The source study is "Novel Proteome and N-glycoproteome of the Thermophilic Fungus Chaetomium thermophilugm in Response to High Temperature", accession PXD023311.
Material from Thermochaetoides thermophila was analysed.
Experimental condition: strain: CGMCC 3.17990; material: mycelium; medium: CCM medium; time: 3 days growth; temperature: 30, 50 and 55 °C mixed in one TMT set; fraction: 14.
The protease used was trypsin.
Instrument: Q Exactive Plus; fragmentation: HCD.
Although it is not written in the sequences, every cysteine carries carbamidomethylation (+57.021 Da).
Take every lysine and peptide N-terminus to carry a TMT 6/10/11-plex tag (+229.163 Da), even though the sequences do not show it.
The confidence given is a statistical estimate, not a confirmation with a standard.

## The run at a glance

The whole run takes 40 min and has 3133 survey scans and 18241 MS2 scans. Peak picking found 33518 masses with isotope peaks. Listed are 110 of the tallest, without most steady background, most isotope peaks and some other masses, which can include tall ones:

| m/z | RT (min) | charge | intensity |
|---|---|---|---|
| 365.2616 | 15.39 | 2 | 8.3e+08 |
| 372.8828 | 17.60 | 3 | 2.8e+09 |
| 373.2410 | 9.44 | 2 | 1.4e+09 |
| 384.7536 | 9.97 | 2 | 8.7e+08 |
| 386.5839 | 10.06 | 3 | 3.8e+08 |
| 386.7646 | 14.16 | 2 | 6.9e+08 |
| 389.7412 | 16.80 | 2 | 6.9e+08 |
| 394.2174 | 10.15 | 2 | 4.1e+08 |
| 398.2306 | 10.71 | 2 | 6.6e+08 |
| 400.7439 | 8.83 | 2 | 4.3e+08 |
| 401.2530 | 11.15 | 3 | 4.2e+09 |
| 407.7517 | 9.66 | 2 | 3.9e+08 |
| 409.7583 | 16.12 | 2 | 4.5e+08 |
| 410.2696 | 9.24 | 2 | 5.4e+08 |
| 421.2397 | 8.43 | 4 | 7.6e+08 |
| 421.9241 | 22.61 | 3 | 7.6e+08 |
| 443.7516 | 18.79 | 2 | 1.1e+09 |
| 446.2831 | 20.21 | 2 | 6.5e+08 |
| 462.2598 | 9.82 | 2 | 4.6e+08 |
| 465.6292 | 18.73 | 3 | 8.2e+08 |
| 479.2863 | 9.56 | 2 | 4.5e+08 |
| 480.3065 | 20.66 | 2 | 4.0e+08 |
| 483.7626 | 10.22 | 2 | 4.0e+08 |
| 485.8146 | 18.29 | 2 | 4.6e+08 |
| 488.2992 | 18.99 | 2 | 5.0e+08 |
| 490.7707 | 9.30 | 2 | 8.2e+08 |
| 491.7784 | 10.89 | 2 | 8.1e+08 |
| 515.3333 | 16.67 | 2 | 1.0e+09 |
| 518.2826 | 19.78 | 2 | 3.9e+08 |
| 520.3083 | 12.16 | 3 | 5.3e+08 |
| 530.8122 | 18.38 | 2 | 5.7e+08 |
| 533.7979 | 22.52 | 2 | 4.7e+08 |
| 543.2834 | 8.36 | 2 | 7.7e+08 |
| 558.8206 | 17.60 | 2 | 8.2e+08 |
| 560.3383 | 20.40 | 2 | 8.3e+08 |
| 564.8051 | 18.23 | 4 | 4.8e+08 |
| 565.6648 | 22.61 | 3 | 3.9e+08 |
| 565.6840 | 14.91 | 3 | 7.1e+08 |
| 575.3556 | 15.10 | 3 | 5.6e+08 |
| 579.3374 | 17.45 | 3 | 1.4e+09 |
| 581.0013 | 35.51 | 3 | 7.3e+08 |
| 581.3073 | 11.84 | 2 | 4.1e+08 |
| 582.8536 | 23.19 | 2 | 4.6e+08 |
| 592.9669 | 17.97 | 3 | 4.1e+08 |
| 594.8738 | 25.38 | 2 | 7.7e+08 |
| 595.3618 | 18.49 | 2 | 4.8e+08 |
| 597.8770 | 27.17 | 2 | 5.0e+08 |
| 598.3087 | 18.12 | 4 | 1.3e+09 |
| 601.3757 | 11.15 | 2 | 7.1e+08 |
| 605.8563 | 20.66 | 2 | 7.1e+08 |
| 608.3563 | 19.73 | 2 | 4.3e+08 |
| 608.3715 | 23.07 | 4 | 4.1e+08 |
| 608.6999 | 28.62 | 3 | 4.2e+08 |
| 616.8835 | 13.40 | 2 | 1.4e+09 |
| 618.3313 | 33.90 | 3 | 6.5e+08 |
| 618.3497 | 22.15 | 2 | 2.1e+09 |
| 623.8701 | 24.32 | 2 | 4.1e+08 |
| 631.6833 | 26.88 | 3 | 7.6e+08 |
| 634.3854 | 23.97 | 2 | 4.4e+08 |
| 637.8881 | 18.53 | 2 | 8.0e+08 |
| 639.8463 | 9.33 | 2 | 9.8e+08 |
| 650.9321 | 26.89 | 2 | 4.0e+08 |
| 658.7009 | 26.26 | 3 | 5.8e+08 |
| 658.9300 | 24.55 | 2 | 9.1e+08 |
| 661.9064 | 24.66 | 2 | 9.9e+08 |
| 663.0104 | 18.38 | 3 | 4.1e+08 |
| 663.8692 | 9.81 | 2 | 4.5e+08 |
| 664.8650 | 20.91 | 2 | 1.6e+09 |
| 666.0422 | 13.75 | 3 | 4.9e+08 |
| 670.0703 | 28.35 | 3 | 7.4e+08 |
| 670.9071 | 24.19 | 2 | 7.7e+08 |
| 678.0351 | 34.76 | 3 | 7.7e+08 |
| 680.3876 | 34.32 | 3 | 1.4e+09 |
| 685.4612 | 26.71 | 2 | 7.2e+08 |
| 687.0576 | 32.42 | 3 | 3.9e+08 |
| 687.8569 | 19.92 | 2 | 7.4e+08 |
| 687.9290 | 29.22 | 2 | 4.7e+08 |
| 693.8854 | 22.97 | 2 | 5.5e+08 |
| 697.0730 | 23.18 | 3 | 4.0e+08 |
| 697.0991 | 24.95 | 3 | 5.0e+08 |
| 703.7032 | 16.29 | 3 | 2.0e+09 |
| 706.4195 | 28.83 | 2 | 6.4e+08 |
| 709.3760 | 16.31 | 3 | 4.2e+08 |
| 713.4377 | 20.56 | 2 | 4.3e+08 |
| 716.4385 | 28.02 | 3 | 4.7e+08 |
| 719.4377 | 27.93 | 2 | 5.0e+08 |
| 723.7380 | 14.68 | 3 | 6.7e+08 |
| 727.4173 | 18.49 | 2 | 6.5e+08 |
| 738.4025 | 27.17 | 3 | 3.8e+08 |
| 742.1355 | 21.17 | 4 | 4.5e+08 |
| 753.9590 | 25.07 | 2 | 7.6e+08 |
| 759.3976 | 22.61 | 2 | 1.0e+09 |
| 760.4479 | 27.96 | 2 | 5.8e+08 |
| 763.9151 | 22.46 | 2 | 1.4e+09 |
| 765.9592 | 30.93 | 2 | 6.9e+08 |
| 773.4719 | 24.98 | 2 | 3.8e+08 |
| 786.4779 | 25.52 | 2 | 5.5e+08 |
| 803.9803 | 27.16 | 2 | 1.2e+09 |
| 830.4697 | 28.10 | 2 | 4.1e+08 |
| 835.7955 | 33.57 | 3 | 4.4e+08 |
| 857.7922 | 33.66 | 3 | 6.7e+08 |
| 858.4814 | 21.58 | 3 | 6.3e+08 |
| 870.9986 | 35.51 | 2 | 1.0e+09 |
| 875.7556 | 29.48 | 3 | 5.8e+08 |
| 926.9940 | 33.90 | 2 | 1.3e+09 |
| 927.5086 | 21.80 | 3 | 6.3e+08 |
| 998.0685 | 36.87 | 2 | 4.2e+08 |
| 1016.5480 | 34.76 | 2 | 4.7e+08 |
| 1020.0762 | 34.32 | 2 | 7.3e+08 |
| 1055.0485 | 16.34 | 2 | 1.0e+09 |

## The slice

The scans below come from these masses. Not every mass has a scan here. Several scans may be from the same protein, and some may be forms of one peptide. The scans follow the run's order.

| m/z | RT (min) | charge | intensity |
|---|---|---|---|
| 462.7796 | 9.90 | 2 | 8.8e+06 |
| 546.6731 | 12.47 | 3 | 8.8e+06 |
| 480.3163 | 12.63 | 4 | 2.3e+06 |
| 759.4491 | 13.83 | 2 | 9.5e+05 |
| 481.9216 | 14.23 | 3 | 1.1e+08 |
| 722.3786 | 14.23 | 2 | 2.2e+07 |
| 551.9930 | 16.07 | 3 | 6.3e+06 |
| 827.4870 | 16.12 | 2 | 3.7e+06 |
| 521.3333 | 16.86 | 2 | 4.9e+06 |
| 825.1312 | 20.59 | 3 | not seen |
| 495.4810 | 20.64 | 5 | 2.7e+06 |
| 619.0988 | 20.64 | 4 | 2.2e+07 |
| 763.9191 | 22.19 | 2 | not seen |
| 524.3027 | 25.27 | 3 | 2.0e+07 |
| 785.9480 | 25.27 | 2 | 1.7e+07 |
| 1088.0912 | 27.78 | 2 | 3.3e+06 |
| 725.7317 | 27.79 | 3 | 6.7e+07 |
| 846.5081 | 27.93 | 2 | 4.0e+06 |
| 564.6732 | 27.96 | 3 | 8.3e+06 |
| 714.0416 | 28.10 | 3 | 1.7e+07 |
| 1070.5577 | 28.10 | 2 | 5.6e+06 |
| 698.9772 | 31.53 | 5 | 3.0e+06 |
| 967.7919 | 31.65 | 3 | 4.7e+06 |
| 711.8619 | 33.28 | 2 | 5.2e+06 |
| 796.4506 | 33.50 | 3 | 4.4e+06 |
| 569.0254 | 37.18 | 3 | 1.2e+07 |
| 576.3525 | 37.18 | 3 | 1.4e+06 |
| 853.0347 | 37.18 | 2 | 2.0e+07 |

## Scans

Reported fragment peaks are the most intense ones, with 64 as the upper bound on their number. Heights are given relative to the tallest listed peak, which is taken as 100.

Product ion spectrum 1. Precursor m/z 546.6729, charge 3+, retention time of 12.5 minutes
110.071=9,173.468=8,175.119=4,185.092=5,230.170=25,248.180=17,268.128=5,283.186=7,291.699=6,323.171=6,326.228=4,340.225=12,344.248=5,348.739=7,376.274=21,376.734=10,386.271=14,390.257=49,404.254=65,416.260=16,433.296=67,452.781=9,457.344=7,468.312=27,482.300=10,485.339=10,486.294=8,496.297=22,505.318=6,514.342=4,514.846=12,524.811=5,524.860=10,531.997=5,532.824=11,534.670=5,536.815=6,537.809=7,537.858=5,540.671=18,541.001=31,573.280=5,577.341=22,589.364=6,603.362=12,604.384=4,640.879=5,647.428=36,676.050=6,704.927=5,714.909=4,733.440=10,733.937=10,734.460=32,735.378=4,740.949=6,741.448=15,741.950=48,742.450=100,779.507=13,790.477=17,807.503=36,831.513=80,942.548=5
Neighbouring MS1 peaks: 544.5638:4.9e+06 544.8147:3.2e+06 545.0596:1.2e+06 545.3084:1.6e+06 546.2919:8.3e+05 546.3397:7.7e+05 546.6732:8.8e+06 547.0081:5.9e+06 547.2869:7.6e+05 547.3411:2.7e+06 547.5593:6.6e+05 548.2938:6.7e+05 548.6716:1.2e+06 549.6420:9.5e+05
What each peak is:
ion	m/z
y6	831.513
y2	433.296
b5²⁺	404.254
b5	807.503
y4	647.428
y5	734.460
prec-NH3³⁺	541.001
b2-NH3	468.312
intact tag	230.170
b7²⁺	496.297
y9²⁺	577.341
y1	376.274
prec-H2O³⁺	540.671
b5-NH3	790.477
y6²⁺	416.260
b1	386.271
a5	779.507
b9²⁺	603.362
b4²⁺	340.225
b2	485.339
b6²⁺	452.781
b3-NH3²⁺	283.186
a2	457.344
int(PPQ)	323.171
b3²⁺	291.699
int(PS)	185.092
y7-NH3	942.548
Peptide: RVPPQPSTLGK (99%)

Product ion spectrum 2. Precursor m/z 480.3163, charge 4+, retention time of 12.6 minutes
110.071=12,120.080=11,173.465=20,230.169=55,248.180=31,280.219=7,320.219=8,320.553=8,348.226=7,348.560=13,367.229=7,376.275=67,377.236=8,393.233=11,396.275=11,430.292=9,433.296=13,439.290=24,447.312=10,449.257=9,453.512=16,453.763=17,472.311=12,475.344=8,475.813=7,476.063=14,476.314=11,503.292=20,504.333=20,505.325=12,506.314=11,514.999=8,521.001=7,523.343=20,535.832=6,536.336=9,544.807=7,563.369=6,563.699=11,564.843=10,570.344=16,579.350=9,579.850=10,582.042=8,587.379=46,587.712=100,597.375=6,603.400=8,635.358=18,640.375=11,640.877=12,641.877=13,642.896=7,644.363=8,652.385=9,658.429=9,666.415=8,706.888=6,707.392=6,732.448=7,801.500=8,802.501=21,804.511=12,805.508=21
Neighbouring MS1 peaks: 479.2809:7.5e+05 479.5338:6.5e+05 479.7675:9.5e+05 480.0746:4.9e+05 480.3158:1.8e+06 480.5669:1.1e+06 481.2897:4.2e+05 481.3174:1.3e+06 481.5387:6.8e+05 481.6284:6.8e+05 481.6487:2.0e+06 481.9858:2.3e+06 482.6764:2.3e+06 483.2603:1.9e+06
What each peak is:
ion	m/z
y1	376.275
intact tag	230.169
b5³⁺	439.290
y2	504.333
prec-NH3⁴⁺	476.063
b6³⁺	472.311
b4³⁺	396.275
prec-NH3⁴⁺ isotope	476.314
b5²⁺	658.429
b7³⁺	514.999
y7²⁺	666.415
y3	603.400
prec-H2O⁴⁺	475.813
y4	732.448
Peptide: KLKEEVQK (98%)

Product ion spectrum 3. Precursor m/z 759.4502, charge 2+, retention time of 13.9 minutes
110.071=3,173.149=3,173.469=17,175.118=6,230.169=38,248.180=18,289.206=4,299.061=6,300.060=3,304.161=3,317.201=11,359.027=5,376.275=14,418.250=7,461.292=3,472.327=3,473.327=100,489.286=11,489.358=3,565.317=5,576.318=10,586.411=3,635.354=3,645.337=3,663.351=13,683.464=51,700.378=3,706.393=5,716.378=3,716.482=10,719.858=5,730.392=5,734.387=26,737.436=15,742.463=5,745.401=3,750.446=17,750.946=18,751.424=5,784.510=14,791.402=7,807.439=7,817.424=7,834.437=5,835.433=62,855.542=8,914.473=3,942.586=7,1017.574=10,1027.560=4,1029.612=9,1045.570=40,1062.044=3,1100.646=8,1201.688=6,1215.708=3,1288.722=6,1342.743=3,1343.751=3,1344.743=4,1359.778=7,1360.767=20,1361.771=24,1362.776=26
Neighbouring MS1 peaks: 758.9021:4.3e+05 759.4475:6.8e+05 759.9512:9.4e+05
What each peak is:
ion	m/z
y2	473.327
b7	835.433
y4	683.464
b9	1045.570
intact tag	230.169
b6	734.387
prec-H2O²⁺ isotope	750.946
prec-H2O²⁺	750.446
y5	784.510
y1	376.275
b5	663.351
b1	317.201
b3	489.286
b4	576.318
a9	1017.574
y8	1029.612
y9	1100.646
y6	855.542
b2	418.250
y7	942.586
a7	807.439
b7-H2O	817.424
y10	1201.688
a6	706.393
b9-H2O	1027.560
a1	289.206
a3	461.292
a5	635.354
b6-H2O	716.378
y3	586.411
b5-H2O	645.337
b8-H2O	914.473
Peptide: STASSATPLPK (99%)

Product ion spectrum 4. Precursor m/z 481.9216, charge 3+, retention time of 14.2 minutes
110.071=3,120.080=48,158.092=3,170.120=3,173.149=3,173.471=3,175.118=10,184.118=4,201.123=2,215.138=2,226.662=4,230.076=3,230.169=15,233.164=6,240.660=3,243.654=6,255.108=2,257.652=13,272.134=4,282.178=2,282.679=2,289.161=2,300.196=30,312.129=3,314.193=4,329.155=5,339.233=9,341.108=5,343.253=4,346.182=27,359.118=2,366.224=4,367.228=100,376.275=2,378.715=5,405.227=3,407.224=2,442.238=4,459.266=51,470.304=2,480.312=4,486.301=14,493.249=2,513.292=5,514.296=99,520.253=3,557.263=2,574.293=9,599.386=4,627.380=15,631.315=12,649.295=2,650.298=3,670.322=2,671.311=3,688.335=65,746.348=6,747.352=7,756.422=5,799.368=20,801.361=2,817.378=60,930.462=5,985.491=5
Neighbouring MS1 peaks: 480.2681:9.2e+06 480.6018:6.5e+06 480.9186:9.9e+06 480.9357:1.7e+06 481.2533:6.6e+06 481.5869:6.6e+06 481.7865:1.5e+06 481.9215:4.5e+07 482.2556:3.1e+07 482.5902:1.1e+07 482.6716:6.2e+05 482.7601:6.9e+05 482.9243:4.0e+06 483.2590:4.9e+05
What each peak is:
ion	m/z
b1	367.228
b2	514.296
y7	688.335
y8	817.378
y4	459.266
F immonium	120.080
y3	346.182
y8-H2O	799.368
intact tag	230.169
b3	627.380
a2	486.301
b2²⁺	257.652
y6	631.315
y1	175.118
y5	574.293
a1	339.233
y3-NH3	329.155
b4	756.422
y9	930.462
b4²⁺	378.715
b7	985.491
b3²⁺	314.193
y4-NH3	442.238
b1²⁺	184.118
a3	599.386
y2-NH3	272.134
y7-NH3	671.311
int(GGD)	230.076
H immonium	110.071
y1-NH3	158.092
b5²⁺	407.224
int(EGGD)	359.118
y2	289.161
y7-H2O	670.322
b7²⁺	493.249
y5-NH3	557.263
Peptide: HFIEGGDLGNR (99%)
Probable second peptide in the scan: LHTNPEDMVR [z=3] - y3 405.227, b2 480.312, y4 520.253, y5 649.295, y6 746.348

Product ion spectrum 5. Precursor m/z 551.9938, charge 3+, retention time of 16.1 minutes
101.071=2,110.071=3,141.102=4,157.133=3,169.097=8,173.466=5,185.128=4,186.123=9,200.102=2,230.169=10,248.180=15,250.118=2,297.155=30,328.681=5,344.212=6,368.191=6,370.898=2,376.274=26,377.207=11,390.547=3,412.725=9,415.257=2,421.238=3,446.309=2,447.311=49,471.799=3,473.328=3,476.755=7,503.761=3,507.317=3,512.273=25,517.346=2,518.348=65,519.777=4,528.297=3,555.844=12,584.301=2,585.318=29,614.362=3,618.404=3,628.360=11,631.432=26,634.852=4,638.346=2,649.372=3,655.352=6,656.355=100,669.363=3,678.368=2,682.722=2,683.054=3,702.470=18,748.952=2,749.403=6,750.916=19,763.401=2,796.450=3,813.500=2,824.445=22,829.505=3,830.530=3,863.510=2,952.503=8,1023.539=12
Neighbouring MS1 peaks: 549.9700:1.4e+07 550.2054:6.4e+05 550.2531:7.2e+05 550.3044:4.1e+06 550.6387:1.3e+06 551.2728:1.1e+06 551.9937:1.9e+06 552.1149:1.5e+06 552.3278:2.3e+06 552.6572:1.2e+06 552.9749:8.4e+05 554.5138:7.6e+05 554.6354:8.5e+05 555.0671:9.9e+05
What each peak is:
ion	m/z
b5	656.355
y3	518.348
y2	447.311
int(PAQ)	297.155
b4	585.318
y4	631.432
y1	376.274
b7	824.445
y5	702.470
b9	1023.539
a5	628.360
intact tag	230.169
int(AP)	169.097
b8	952.503
b1	344.212
int(APAQ)	368.191
int(AL)	185.128
int(AP-CO)	141.102
int(AL-CO)	157.133
a7	796.450
y6	830.530
b3	528.297
b5-H2O	638.346
int(AQ)	200.102
y6-NH3	813.500
Q immonium	101.071
Peptide: NPSGAPAQALAAK (99%)

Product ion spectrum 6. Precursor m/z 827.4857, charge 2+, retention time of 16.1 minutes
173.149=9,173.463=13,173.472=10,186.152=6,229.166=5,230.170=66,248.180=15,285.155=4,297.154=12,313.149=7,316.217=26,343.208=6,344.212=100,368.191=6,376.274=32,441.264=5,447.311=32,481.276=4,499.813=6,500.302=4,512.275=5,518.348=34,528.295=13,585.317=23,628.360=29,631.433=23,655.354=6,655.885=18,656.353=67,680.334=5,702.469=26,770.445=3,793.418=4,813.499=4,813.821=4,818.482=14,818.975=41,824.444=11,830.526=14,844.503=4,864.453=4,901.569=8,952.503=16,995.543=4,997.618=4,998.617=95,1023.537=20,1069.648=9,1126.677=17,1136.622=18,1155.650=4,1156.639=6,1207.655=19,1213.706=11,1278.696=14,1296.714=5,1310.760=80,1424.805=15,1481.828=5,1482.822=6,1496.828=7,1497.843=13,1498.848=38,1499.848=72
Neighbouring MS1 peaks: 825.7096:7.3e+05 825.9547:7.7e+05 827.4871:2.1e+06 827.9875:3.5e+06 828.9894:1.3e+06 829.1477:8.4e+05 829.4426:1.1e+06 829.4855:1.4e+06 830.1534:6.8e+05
The same neutral mass as scan 5, at another charge and at about the same time. The peaks in common include scan 5's b8, b9, y1, y2, y3, y4, y5 and y6.
What each peak is:
ion	m/z
b1	344.212
y8	998.617
y12	1310.760
b5	656.353
intact tag	230.170
prec-NH3²⁺	818.975
y3	518.348
y2	447.311
y1	376.274
a5	628.360
y5	702.469
a1	316.217
b4	585.317
y4	631.433
b9	1023.537
b11	1207.655
y12²⁺	655.885
b10	1136.622
y10	1126.677
b8	952.503
y6	830.526
prec-H2O²⁺	818.482
b12	1278.696
b3	528.295
int(PAQ)	297.154
b7	824.444
y11	1213.706
y9	1069.648
y7	901.569
int(PSGA)	313.149
int(APAQ)	368.191
y8²⁺	499.813
b2	441.264
int(PAQAL)	481.276
a3	500.302
a9	995.543
y6-NH3	813.499
Peptide: NPSGAPAQALAAK (99%)

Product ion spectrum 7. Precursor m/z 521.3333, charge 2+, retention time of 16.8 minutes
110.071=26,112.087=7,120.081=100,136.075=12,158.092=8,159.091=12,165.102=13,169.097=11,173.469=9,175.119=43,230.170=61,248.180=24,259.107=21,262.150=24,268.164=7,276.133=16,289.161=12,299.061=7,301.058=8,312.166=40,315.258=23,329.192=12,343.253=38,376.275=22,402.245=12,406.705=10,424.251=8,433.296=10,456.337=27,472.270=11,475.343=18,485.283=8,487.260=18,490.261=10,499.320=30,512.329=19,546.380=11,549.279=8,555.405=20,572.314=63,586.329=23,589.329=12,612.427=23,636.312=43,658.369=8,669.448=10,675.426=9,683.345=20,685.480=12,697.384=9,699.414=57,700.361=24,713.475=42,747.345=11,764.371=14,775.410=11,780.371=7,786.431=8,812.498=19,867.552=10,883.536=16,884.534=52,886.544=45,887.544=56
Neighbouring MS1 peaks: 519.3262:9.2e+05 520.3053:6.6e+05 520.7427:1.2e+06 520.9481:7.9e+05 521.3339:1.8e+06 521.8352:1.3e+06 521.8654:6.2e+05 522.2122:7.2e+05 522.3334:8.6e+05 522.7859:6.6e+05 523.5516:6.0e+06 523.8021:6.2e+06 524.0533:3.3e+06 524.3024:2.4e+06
What each peak is: no assignments
Peptide: no reliable match

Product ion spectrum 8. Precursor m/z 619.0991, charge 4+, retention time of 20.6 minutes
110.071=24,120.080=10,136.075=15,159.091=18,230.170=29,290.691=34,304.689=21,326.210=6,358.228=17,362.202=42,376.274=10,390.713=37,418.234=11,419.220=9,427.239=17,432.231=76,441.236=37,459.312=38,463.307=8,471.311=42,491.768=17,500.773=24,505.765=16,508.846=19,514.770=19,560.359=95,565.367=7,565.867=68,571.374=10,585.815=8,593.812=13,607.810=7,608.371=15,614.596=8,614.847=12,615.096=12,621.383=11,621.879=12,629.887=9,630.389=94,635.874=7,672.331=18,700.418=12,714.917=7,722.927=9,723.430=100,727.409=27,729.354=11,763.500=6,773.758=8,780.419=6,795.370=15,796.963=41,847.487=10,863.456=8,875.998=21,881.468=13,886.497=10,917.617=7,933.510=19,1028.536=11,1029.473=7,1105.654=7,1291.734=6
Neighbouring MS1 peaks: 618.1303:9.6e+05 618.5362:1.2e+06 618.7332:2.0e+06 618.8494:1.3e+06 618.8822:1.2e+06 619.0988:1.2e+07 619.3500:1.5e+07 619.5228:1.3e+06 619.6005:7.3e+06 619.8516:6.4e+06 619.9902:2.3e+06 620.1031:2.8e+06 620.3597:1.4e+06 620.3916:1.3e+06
What each peak is:
ion	m/z
y8²⁺	723.430
y3	560.359
y7²⁺	630.389
b6-H2O²⁺	432.231
y6²⁺	565.867
b2	471.311
b4²⁺	362.202
y9²⁺	796.963
y4²⁺	459.312
b6²⁺	441.236
b5²⁺	390.713
intact tag	230.170
H immonium	110.071
y11²⁺	875.998
b3²⁺	304.689
b7²⁺	514.770
y12²⁺	933.510
y5²⁺	508.846
W immonium	159.091
b9²⁺	672.331
b1	358.228
b7-H2O²⁺	505.765
b3	608.371
b6	881.468
prec-NH3⁴⁺	614.847
int(ENVK)	700.418
y7-NH3²⁺	621.879
prec-NH3⁴⁺ isotope	615.096
y7-H2O²⁺	621.383
b10²⁺	729.354
b7	1028.536
F immonium	120.080
y10²⁺	847.487
int(NVK)	571.374
y1	376.274
prec-H2O⁴⁺	614.596
y2	463.307
b6-H2O	863.456
b8²⁺	607.810
y8-NH3²⁺	714.917
y4	917.617
b5	780.419
Peptide: QLHDGTFWENVKPSK (99%)

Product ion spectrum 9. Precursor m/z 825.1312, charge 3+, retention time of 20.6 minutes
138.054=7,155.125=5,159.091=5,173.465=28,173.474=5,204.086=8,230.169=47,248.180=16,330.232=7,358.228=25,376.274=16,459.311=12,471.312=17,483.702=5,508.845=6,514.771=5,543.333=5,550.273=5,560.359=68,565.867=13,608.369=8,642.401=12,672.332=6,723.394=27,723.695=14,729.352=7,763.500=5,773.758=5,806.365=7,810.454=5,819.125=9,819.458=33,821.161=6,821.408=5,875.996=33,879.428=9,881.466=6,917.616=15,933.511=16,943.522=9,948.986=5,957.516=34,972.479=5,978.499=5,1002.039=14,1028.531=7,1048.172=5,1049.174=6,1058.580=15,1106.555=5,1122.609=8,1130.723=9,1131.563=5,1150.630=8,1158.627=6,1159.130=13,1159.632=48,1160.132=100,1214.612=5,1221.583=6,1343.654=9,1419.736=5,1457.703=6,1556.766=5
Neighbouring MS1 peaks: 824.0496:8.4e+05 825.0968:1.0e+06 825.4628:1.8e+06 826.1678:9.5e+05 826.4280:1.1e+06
The same neutral mass as scan 8, at another charge and at about the same time. The peaks in common include that scan's y1, y3, y4, y4²⁺, y5²⁺, y6²⁺, y11²⁺ and y12²⁺.
What each peak is:
ion	m/z
y3	560.359
intact tag	230.169
b12²⁺	957.516
prec-NH3³⁺	819.458
y11²⁺	875.996
b4	723.394
b1	358.228
b2	471.312
y1	376.274
y12²⁺	933.511
y4	917.616
y14²⁺	1058.580
y13²⁺	1002.039
y6²⁺	565.867
y4²⁺	459.311
prec-H2O³⁺	819.125
b9	1343.654
y6	1130.723
b3	608.369
a1	330.232
b7	1028.531
b10²⁺	729.352
b10	1457.703
b9²⁺	672.332
y5²⁺	508.845
b6	881.466
b8	1214.612
W immonium	159.091
y3-NH3	543.333
b11	1556.766
b7²⁺	514.771
Peptide: QLHDGTFWENVKPSK (99%)

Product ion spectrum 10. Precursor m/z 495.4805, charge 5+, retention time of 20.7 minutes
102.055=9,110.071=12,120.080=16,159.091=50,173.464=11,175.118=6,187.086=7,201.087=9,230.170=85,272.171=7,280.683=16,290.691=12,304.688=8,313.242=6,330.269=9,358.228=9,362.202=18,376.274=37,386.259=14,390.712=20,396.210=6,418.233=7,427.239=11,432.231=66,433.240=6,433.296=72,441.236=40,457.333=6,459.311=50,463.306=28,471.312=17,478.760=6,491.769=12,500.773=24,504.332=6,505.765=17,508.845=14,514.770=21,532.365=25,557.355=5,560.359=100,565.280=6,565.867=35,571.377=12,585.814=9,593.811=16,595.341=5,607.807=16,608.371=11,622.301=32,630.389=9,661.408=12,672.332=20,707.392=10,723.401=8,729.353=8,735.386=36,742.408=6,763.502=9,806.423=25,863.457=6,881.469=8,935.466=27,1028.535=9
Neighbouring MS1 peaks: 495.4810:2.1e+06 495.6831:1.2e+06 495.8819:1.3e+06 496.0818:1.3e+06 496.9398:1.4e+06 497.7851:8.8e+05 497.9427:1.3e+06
The same neutral mass as scan 8, at another charge and at about the same time. The peaks in common include that scan's b10²⁺, y1, y2, y3, y4²⁺, y5²⁺, y6²⁺ and y7²⁺.
What each peak is:
ion	m/z
y3	560.359
intact tag	230.170
b6-H2O²⁺	432.231
W immonium	159.091
y4²⁺	459.311
b6²⁺	441.236
y1	376.274
y6²⁺	565.867
y2	463.306
b7²⁺	514.770
b5²⁺	390.712
b9²⁺	672.332
b4²⁺	362.202
b7-H2O²⁺	505.765
b2	471.312
y3²⁺	280.683
b8²⁺	607.807
F immonium	120.080
y5²⁺	508.845
int(NVK)	571.377
H immonium	110.071
b3	608.371
b7	1028.535
y7²⁺	630.389
E immonium	102.055
b1	358.228
b4	723.401
b6	881.469
b10²⁺	729.353
b3²⁺	304.688
y3-NH3²⁺	272.171
int(VK)	457.333
b6-H2O	863.457
y6-NH3²⁺	557.355
Peptide: QLHDGTFWENVKPSK (99%)

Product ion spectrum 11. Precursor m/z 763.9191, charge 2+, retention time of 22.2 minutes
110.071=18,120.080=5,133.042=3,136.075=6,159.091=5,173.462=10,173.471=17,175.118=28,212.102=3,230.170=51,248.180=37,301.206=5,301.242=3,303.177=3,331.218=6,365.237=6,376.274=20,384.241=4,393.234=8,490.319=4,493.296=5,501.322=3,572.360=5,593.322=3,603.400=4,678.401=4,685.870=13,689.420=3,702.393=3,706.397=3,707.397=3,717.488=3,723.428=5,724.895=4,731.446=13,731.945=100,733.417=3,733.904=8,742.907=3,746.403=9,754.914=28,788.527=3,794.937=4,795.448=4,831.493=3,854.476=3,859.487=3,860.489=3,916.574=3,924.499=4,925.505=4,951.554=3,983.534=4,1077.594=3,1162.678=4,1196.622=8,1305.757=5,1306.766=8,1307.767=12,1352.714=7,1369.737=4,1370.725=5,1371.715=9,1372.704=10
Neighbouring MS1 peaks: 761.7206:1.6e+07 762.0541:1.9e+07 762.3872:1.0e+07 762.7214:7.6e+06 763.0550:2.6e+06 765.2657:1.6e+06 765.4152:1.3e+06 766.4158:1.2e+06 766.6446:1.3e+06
What each peak is: no assignments
Peptide: unknown

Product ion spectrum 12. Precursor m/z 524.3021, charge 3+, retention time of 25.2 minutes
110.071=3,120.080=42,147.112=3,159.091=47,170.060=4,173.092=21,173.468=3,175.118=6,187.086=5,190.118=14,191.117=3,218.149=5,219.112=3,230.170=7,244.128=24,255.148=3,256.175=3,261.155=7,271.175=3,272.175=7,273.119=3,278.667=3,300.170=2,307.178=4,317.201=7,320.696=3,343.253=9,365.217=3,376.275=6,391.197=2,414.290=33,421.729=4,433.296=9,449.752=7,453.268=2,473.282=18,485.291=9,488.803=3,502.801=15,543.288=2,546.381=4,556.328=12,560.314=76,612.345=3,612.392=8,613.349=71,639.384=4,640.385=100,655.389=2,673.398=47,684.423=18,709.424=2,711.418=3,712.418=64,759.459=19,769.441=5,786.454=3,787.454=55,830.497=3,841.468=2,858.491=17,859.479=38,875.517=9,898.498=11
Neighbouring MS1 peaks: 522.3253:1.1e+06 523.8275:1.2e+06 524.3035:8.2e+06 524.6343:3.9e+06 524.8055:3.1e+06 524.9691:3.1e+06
What each peak is:
ion	m/z
y5	560.314
b5	613.349
b6	712.418
W immonium	159.091
y6	673.398
y7	859.479
a6	684.423
y4	473.282
b4	556.328
b7	898.498
b3	485.291
int(WL-CO)	272.175
intact tag	230.170
b1	317.201
y1	175.118
y7-NH3²⁺	421.729
y2-NH3	271.175
int(SGQ)	273.119
y7-H2O	841.468
y6-H2O	655.389
y5-NH3	543.288
int(WL)	300.170
Peptide: SPAAGVWLSGQIR (99%)

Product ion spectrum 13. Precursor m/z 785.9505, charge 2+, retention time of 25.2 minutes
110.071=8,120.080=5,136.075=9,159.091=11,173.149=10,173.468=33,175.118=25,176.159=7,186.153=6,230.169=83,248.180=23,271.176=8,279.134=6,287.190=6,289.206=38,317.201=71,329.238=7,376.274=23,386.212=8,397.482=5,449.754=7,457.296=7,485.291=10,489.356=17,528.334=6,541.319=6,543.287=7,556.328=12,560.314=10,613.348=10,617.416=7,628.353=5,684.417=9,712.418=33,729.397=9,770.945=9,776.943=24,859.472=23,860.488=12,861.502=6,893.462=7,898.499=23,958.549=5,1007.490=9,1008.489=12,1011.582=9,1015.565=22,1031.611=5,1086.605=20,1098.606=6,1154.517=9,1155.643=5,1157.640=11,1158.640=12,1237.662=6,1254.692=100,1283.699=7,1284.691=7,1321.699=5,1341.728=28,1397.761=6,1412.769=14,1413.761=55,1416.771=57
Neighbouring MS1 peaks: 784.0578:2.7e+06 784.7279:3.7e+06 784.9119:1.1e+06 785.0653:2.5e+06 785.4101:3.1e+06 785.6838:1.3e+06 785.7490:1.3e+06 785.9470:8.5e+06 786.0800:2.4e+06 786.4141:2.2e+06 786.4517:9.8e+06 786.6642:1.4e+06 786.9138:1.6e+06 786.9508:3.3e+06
The same neutral mass as scan 12, at another charge and at about the same time. The peaks in common include scan 12's b3, b4, b5, b6, b7, y1, y5 and y7.
What each peak is:
ion	m/z
y12	1254.692
intact tag	230.169
b1	317.201
a1	289.206
b6	712.418
y1	175.118
prec-H2O²⁺	776.943
y7	859.472
b7	898.499
y9	1015.565
y10	1086.605
b4	556.328
y11 isotope	1158.640
W immonium	159.091
y11	1157.640
y5	560.314
b5	613.348
b3	485.291
b8	1011.582
y2-NH3	271.176
y5-NH3	543.287
b11	1283.699
a3	457.296
a4	528.334
y12-NH3	1237.662
b9	1098.606
y8	958.549
b10	1155.643
Peptide: SPAAGVWLSGQIR (99%)

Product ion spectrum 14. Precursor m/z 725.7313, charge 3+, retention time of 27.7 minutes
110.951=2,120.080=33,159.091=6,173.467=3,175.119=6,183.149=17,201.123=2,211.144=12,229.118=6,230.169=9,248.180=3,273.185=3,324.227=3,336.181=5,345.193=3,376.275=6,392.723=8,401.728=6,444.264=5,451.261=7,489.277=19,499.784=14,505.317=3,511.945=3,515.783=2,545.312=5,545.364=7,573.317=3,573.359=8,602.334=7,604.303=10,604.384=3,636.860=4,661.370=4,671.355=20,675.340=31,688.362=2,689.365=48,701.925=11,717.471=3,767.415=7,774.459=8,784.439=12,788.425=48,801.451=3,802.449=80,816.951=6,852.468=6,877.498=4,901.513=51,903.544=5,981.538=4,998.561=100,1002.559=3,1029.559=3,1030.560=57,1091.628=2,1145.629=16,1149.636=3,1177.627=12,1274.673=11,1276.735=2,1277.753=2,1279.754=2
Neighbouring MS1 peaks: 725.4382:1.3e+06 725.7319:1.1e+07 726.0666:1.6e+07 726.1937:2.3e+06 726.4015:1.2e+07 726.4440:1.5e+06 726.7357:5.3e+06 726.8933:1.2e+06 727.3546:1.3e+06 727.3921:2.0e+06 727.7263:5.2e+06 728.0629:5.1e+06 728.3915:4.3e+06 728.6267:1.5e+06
What each peak is:
ion	m/z
b4	1030.560
b3	901.513
y9	1145.629
y10	1274.673
intact tag	230.169
b3²⁺	451.261
y1	376.275
a4	1002.559
y3	604.384
y9²⁺	573.317
y4	717.471
y2	505.317
b4²⁺	515.783
Peptide: KEYEENGAGIVEK and a sodium ion in place of a proton (+21.982 Da), position not fixed by the fragments (90%)

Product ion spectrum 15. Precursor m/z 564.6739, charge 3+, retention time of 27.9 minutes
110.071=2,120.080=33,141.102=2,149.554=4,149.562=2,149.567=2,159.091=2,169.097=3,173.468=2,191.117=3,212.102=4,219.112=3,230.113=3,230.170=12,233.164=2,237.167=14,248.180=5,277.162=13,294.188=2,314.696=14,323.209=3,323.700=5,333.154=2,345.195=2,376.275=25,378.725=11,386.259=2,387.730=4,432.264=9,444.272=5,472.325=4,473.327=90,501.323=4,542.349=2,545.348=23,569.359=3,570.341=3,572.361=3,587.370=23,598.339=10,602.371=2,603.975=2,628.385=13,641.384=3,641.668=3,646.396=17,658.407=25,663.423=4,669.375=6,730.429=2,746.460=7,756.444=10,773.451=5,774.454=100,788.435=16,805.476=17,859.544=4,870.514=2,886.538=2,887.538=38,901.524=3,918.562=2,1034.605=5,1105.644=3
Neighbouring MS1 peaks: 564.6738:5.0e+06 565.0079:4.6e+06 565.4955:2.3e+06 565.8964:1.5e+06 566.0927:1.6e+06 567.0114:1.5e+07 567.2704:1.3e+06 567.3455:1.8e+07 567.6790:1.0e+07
What each peak is:
ion	m/z
b5	774.454
y2	473.327
b6	887.538
F immonium	120.080
y4	658.407
y1	376.275
b3	545.348
y3	587.370
y5	805.476
b4	646.396
y2²⁺	237.167
b4-H2O	628.385
intact tag	230.170
b5-H2O	756.444
b2	432.264
a5	746.460
b7	1034.605
int(NP)	212.102
a6	859.544
int(FA)	219.112
y6-NH3	901.524
y3-NH3	570.341
int(FA-CO)	191.117
int(TQ)	230.113
b8	1105.644
y4-NH3	641.384
y3-H2O	569.359
y6	918.562
int(FAN)	333.154
b6-NH3	870.514
y3²⁺	294.188
Peptide: TTLTQIFANPK (99%)

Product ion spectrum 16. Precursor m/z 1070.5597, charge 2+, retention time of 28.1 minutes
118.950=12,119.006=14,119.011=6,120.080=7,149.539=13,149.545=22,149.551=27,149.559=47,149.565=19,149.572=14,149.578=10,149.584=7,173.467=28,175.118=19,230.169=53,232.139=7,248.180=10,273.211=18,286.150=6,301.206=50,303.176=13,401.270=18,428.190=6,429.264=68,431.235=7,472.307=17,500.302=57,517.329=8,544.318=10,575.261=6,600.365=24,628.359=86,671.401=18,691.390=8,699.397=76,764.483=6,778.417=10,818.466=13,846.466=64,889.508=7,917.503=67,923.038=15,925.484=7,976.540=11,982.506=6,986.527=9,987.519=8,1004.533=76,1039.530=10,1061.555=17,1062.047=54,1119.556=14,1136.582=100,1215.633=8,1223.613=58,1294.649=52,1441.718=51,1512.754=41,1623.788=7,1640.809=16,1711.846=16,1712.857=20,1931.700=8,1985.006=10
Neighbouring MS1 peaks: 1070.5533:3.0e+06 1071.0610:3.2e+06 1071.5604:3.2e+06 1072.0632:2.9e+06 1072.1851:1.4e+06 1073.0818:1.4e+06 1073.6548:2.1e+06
What each peak is:
ion	m/z
y11	1136.582
b4	628.359
b8	1004.533
b5	699.397
b2	429.264
b7	917.503
b6	846.466
y12	1223.613
b3	500.302
prec-NH3²⁺	1062.047
intact tag	230.169
y13	1294.649
y14	1441.718
b1	301.206
y15	1512.754
a4	600.365
y17 isotope	1712.857
y1	175.118
a1	273.211
a5	671.401
a2	401.270
a3	472.307
prec-H2O²⁺	1061.555
y16	1640.809
y17	1711.846
y11-NH3	1119.556
a6	818.466
y3	303.176
a8	976.540
y7	778.417
y10	1039.530
y5	544.318
b8-H2O	986.527
y6	691.390
b11	1215.633
F immonium	120.080
y16-NH3	1623.788
y4	431.235
y2	232.139
y8	925.484
a7	889.508
y9	982.506
y3-NH3	286.150
Peptide: AQAQAFASPGGFSFIQAGR (99%)

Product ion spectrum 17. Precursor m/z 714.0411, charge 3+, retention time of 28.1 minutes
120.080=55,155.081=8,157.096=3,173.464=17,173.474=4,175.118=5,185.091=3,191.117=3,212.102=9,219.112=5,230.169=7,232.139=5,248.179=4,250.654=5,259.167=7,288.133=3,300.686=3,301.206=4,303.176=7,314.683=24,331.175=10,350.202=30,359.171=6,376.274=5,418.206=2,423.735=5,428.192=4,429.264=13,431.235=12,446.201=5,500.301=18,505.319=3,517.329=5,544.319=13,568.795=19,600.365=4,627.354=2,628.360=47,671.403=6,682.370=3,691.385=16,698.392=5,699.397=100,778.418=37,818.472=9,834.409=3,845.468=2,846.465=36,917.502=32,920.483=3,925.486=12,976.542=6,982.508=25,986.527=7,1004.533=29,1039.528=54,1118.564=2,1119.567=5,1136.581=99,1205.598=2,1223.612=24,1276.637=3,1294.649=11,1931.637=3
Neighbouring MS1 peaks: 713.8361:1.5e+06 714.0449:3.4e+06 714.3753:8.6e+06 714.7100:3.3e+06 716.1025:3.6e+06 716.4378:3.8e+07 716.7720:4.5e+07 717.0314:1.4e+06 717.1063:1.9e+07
Same neutral mass as scan 16, at another charge and at about the same time. Shared peaks include scan 16's y6, y7, y8, y9, y10, y11, y12 and y13.
What each peak is:
ion	m/z
b5	699.397
y11	1136.581
F immonium	120.080
y10	1039.528
b4	628.360
y7	778.418
b6	846.465
b7	917.502
b8	1004.533
y9	982.508
y12	1223.612
y11²⁺	568.795
b3	500.301
y6	691.385
b2	429.264
y5	544.319
y4	431.235
y8	925.486
y13	1294.649
int(PGG)	212.102
a6	818.472
int(PG)	155.081
b8-H2O	986.527
intact tag	230.169
y3	303.176
a8	976.542
int(PGGF)	359.171
a5	671.403
int(AF)	219.112
y2	232.139
y1	175.118
int(PGGFS)	446.201
a4	600.365
b1	301.206
y13-H2O	1276.637
b5-NH3	682.370
int(AF-CO)	191.117
int(SP)	185.091
int(SP-CO)	157.096
int(AQAF)	418.206
y11-H2O	1118.564
y12-H2O	1205.598
Peptide: AQAQAFASPGGFSFIQAGR (99%)

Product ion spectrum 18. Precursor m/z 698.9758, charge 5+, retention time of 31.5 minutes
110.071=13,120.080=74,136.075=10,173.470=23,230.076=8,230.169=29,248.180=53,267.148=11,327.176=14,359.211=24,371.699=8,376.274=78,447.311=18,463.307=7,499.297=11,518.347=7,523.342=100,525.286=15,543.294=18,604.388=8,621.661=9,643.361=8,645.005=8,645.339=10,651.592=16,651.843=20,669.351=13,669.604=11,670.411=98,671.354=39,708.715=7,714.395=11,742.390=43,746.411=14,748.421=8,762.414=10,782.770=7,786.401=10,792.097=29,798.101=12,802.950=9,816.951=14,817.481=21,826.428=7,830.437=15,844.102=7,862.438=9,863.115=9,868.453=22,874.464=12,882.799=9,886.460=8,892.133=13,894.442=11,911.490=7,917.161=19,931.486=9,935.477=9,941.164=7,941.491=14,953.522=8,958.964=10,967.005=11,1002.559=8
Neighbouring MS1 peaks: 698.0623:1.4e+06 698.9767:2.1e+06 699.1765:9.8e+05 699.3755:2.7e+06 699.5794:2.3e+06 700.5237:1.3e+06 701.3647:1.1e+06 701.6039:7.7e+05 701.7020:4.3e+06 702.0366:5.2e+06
What each peak is: no assignments
Peptide: not identified

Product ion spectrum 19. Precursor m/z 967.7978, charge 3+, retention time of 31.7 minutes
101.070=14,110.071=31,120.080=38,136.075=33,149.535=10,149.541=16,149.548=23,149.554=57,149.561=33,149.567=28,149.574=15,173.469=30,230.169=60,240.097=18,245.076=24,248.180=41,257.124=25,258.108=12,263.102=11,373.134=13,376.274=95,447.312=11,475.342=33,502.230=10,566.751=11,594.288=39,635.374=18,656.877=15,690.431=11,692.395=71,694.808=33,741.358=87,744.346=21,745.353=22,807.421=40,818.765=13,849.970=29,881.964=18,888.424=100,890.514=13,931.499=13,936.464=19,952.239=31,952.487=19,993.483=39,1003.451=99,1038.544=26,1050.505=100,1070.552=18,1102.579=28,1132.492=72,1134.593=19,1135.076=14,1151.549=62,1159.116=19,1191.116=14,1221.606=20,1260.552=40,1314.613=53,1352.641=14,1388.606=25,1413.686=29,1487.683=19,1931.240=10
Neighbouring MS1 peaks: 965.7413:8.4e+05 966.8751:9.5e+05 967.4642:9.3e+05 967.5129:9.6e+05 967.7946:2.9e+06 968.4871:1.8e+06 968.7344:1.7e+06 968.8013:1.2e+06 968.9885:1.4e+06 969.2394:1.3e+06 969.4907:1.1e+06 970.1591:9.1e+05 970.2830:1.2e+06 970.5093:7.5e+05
What each peak is:
ion	m/z
b5	888.424
y8	1050.505
b6	1003.451
y1	376.274
b4	741.358
b7	1132.492
y4	692.395
y9	1151.549
intact tag	230.169
y10	1314.613
b8	1260.552
y5	807.421
b3	594.288
y7	993.483
F immonium	120.080
y2	475.342
Y immonium	136.075
y11	1413.686
b9	1388.606
int(QQ)	257.124
int(DE)	245.076
b10	1487.683
y6	936.464
int(EQ-H2O)	240.097
y3	635.374
Q immonium	101.070
int(DEQ)	373.134
int(EQ)	258.108
int(FD)	263.102
Peptide: GFCFFDEQQVVYTGGEDGCVK at M+1 (90%)

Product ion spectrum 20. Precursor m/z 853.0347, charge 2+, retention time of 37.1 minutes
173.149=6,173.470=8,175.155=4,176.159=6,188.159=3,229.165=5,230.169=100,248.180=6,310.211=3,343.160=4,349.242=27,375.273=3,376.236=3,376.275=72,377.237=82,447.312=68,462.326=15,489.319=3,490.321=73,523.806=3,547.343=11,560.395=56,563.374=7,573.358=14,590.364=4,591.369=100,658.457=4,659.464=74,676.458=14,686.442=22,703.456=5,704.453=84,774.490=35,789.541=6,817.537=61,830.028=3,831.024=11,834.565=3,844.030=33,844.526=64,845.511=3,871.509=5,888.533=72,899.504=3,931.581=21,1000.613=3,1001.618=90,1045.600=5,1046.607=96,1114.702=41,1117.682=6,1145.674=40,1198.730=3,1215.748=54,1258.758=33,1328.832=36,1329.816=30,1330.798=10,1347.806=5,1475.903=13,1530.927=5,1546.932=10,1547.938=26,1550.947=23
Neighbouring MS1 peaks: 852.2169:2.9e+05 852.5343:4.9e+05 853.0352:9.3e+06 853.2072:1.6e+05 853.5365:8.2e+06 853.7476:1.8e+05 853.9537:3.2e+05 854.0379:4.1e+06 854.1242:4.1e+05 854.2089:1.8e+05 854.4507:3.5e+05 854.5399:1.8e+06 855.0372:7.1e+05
What each peak is:
ion	m/z
b3	591.369
intact tag	230.169
b7	1046.607
y7	1001.618
b4	704.453
b1	377.237
y4	659.464
b2	490.321
y6	888.533
y1	376.275
y2	447.312
prec-NH3²⁺	844.526
b5	817.537
y3	560.395
y9	1215.748
y8	1114.702
b8	1145.674
y10	1328.832
y5	774.490
b9	1258.758
prec-H2O²⁺	844.030
a1	349.242
b4-H2O	686.442
b6	931.581
a2	462.326
b3-H2O	573.358
a4	676.458
a3	563.374
a8	1117.682
a5	789.541
y6-NH3	871.509
int(LND)	343.160
y9-NH3	1198.730
Peptide: FLTILNDVLAK (99%)

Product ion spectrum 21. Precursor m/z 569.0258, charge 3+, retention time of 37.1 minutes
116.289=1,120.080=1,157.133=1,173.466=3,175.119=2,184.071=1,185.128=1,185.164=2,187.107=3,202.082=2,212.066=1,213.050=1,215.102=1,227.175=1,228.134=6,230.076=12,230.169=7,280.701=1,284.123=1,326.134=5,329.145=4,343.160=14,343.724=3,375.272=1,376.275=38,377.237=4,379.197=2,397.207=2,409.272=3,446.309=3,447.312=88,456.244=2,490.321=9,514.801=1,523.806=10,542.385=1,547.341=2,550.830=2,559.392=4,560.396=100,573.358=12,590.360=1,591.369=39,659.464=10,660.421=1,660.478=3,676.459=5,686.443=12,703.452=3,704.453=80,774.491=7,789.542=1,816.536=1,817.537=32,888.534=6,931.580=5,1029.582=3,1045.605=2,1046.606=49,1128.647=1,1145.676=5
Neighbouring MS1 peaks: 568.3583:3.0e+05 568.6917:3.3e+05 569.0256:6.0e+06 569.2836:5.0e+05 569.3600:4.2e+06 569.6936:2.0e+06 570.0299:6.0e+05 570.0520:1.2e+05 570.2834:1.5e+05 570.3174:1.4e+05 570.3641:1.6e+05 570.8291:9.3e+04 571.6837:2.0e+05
The same neutral mass as scan 20, in a different charge state and at about the same time. Recurring here: scan 20's b7, b8, y1, y2, y3, y4, y5 and y6.
What each peak is:
ion	m/z
y3	560.396
y2	447.312
b4	704.453
b7	1046.606
b3	591.369
y1	376.275
b5	817.537
int(LND)	343.160
int(ND)	230.076
b4-H2O	686.443
b3-H2O	573.358
y4	659.464
b2	490.321
intact tag	230.169
y5	774.491
int(LN)	228.134
y6	888.534
a4	676.459
b6	931.580
b8	1145.676
b1	377.237
int(NDV)	329.145
b7-NH3	1029.582
int(DV-CO)	187.107
int(ND-CO)	202.082
int(ILND)	456.244
b8-NH3	1128.647
int(LA-CO)	157.133
F immonium	120.080
y3-H2O	542.385
y3²⁺	280.701
a5	789.542
int(LA)	185.128
int(IL)	227.175
int(DV)	215.102
Peptide: FLTILNDVLAK (99%)

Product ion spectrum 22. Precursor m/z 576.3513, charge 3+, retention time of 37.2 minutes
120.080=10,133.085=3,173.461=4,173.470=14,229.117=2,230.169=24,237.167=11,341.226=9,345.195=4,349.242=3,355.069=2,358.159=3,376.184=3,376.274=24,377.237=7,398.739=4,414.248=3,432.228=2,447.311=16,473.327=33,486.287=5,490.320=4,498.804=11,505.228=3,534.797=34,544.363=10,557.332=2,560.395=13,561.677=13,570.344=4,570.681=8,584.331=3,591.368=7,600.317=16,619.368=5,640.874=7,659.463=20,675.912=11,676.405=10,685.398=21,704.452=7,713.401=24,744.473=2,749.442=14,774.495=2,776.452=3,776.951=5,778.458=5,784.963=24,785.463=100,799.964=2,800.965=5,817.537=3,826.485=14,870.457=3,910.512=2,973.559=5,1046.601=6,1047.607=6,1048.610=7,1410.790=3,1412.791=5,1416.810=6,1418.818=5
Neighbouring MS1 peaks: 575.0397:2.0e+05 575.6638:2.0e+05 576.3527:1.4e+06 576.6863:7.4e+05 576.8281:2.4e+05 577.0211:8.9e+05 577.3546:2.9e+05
Relative to scan 21, this peptide measures about 21.98 Da heavier. Shared peaks include that scan's b2, b3, b4, b5, y1, y2, y3 and y4. Shifted by that mass: that scan's y6 to 910.512.
What each peak is:
ion	m/z
intact tag	230.169
y1	376.274
y4	659.463
y2	447.311
y3	560.395
y10²⁺	675.912
F immonium	120.080
prec-NH3³⁺	570.681
b4	704.452
b3	591.368
b1	377.237
y5-H2O	778.458
y9²⁺	619.368
prec-H2O³⁺	570.344
b2	490.320
y5²⁺	398.739
b5	817.537
a1	349.242
y6	910.512
Peptide: FLTILNDVLAK with a sodium ion in place of a proton (+21.982 Da); the site is not settled (90%)

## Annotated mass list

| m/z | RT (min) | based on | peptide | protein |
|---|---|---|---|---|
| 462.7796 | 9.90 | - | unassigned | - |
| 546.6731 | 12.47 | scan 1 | RVPPQPSTLGK | Peptide transporter-like protein (G0SE47) |
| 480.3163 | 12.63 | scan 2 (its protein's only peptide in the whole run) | KLKEEVQK | Protein AF-9 homolog (G0S5N1) (rests on one peptide) |
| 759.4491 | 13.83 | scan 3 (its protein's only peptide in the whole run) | STASSATPLPK | AAA+ ATPase domain-containing protein (G0SHE5) (rests on one peptide) |
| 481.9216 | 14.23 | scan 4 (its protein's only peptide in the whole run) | HFIEGGDLGNR | 60S ribosomal protein l7-like protein (G0SFL0) (rests on one peptide) |
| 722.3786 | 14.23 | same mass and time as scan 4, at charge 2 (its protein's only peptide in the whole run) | HFIEGGDLGNR | 60S ribosomal protein l7-like protein (G0SFL0) (rests on one peptide) |
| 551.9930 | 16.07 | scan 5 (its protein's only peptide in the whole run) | NPSGAPAQALAAK | NmrA-like domain-containing protein (G0S375) (rests on one peptide) |
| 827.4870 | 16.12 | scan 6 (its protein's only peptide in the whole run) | NPSGAPAQALAAK | NmrA-like domain-containing protein (G0S375) (rests on one peptide) |
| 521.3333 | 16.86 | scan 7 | unassigned | - |
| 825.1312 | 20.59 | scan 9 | QLHDGTFWENVKPSK | Peptide transporter-like protein (G0SE47) |
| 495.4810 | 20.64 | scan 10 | QLHDGTFWENVKPSK | Peptide transporter-like protein (G0SE47) |
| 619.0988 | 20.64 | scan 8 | QLHDGTFWENVKPSK | Peptide transporter-like protein (G0SE47) |
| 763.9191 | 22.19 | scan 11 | unassigned | - |
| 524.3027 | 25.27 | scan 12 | SPAAGVWLSGQIR | Actin-related protein 4 (G0SBW4) |
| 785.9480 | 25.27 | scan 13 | SPAAGVWLSGQIR | Actin-related protein 4 (G0SBW4) |
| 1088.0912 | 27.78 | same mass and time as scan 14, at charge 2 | KEYEENGAGIVEK and a sodium ion in place of a proton (+21.982 Da), position not fixed by the fragments | Actin-related protein 4 (G0SBW4) |
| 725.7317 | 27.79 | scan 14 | KEYEENGAGIVEK with a sodium ion in place of a proton (+21.982 Da); the site is not settled | Actin-related protein 4 (G0SBW4) |
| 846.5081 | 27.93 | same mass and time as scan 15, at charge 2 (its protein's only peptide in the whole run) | TTLTQIFANPK | von Willebrand domain-containing protein (G0RZR5) (rests on one peptide) |
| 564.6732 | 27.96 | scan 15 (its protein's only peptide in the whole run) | TTLTQIFANPK | von Willebrand domain-containing protein (G0RZR5) (rests on one peptide) |
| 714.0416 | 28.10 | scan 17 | AQAQAFASPGGFSFIQAGR | Uncharacterized protein (G0SDB2) |
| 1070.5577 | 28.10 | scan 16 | AQAQAFASPGGFSFIQAGR | Uncharacterized protein (G0SDB2) |
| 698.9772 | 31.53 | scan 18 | unassigned | - |
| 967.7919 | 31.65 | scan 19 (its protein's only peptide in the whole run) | GFCFFDEQQVVYTGGEDGCVK at M+1 | WD40 repeat-containing protein (G0SBV0) (rests on one peptide) |
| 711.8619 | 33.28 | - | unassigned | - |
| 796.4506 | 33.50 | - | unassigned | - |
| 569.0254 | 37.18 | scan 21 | FLTILNDVLAK | Uncharacterized protein (G0SDB2) |
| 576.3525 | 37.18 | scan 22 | FLTILNDVLAK with a sodium ion in place of a proton (+21.982 Da) (unlocalised) | Uncharacterized protein (G0SDB2) |
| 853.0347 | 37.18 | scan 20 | FLTILNDVLAK | Uncharacterized protein (G0SDB2) |

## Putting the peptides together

- Scans 1, 8, 9 and 10: 2 peptides of Peptide transporter-like protein (CTHT_0062400, G0SE47, Chaetomium thermophilum). These scans cover residues 294-304 and 327-341 of its 606 residues.
- Scans 12, 13 and 14: 2 peptides of Actin-related protein 4 (CTHT_0055020, G0SBW4, Chaetomium thermophilum). These scans cover residues 221-233 and 453-465 of its 468 residues.
- Scans 16, 17, 20, 21 and 22: 2 peptides of Uncharacterized protein (CTHT_0051150, G0SDB2, Chaetomium thermophilum). These scans cover residues 80-90 and 100-118 of its 195 residues.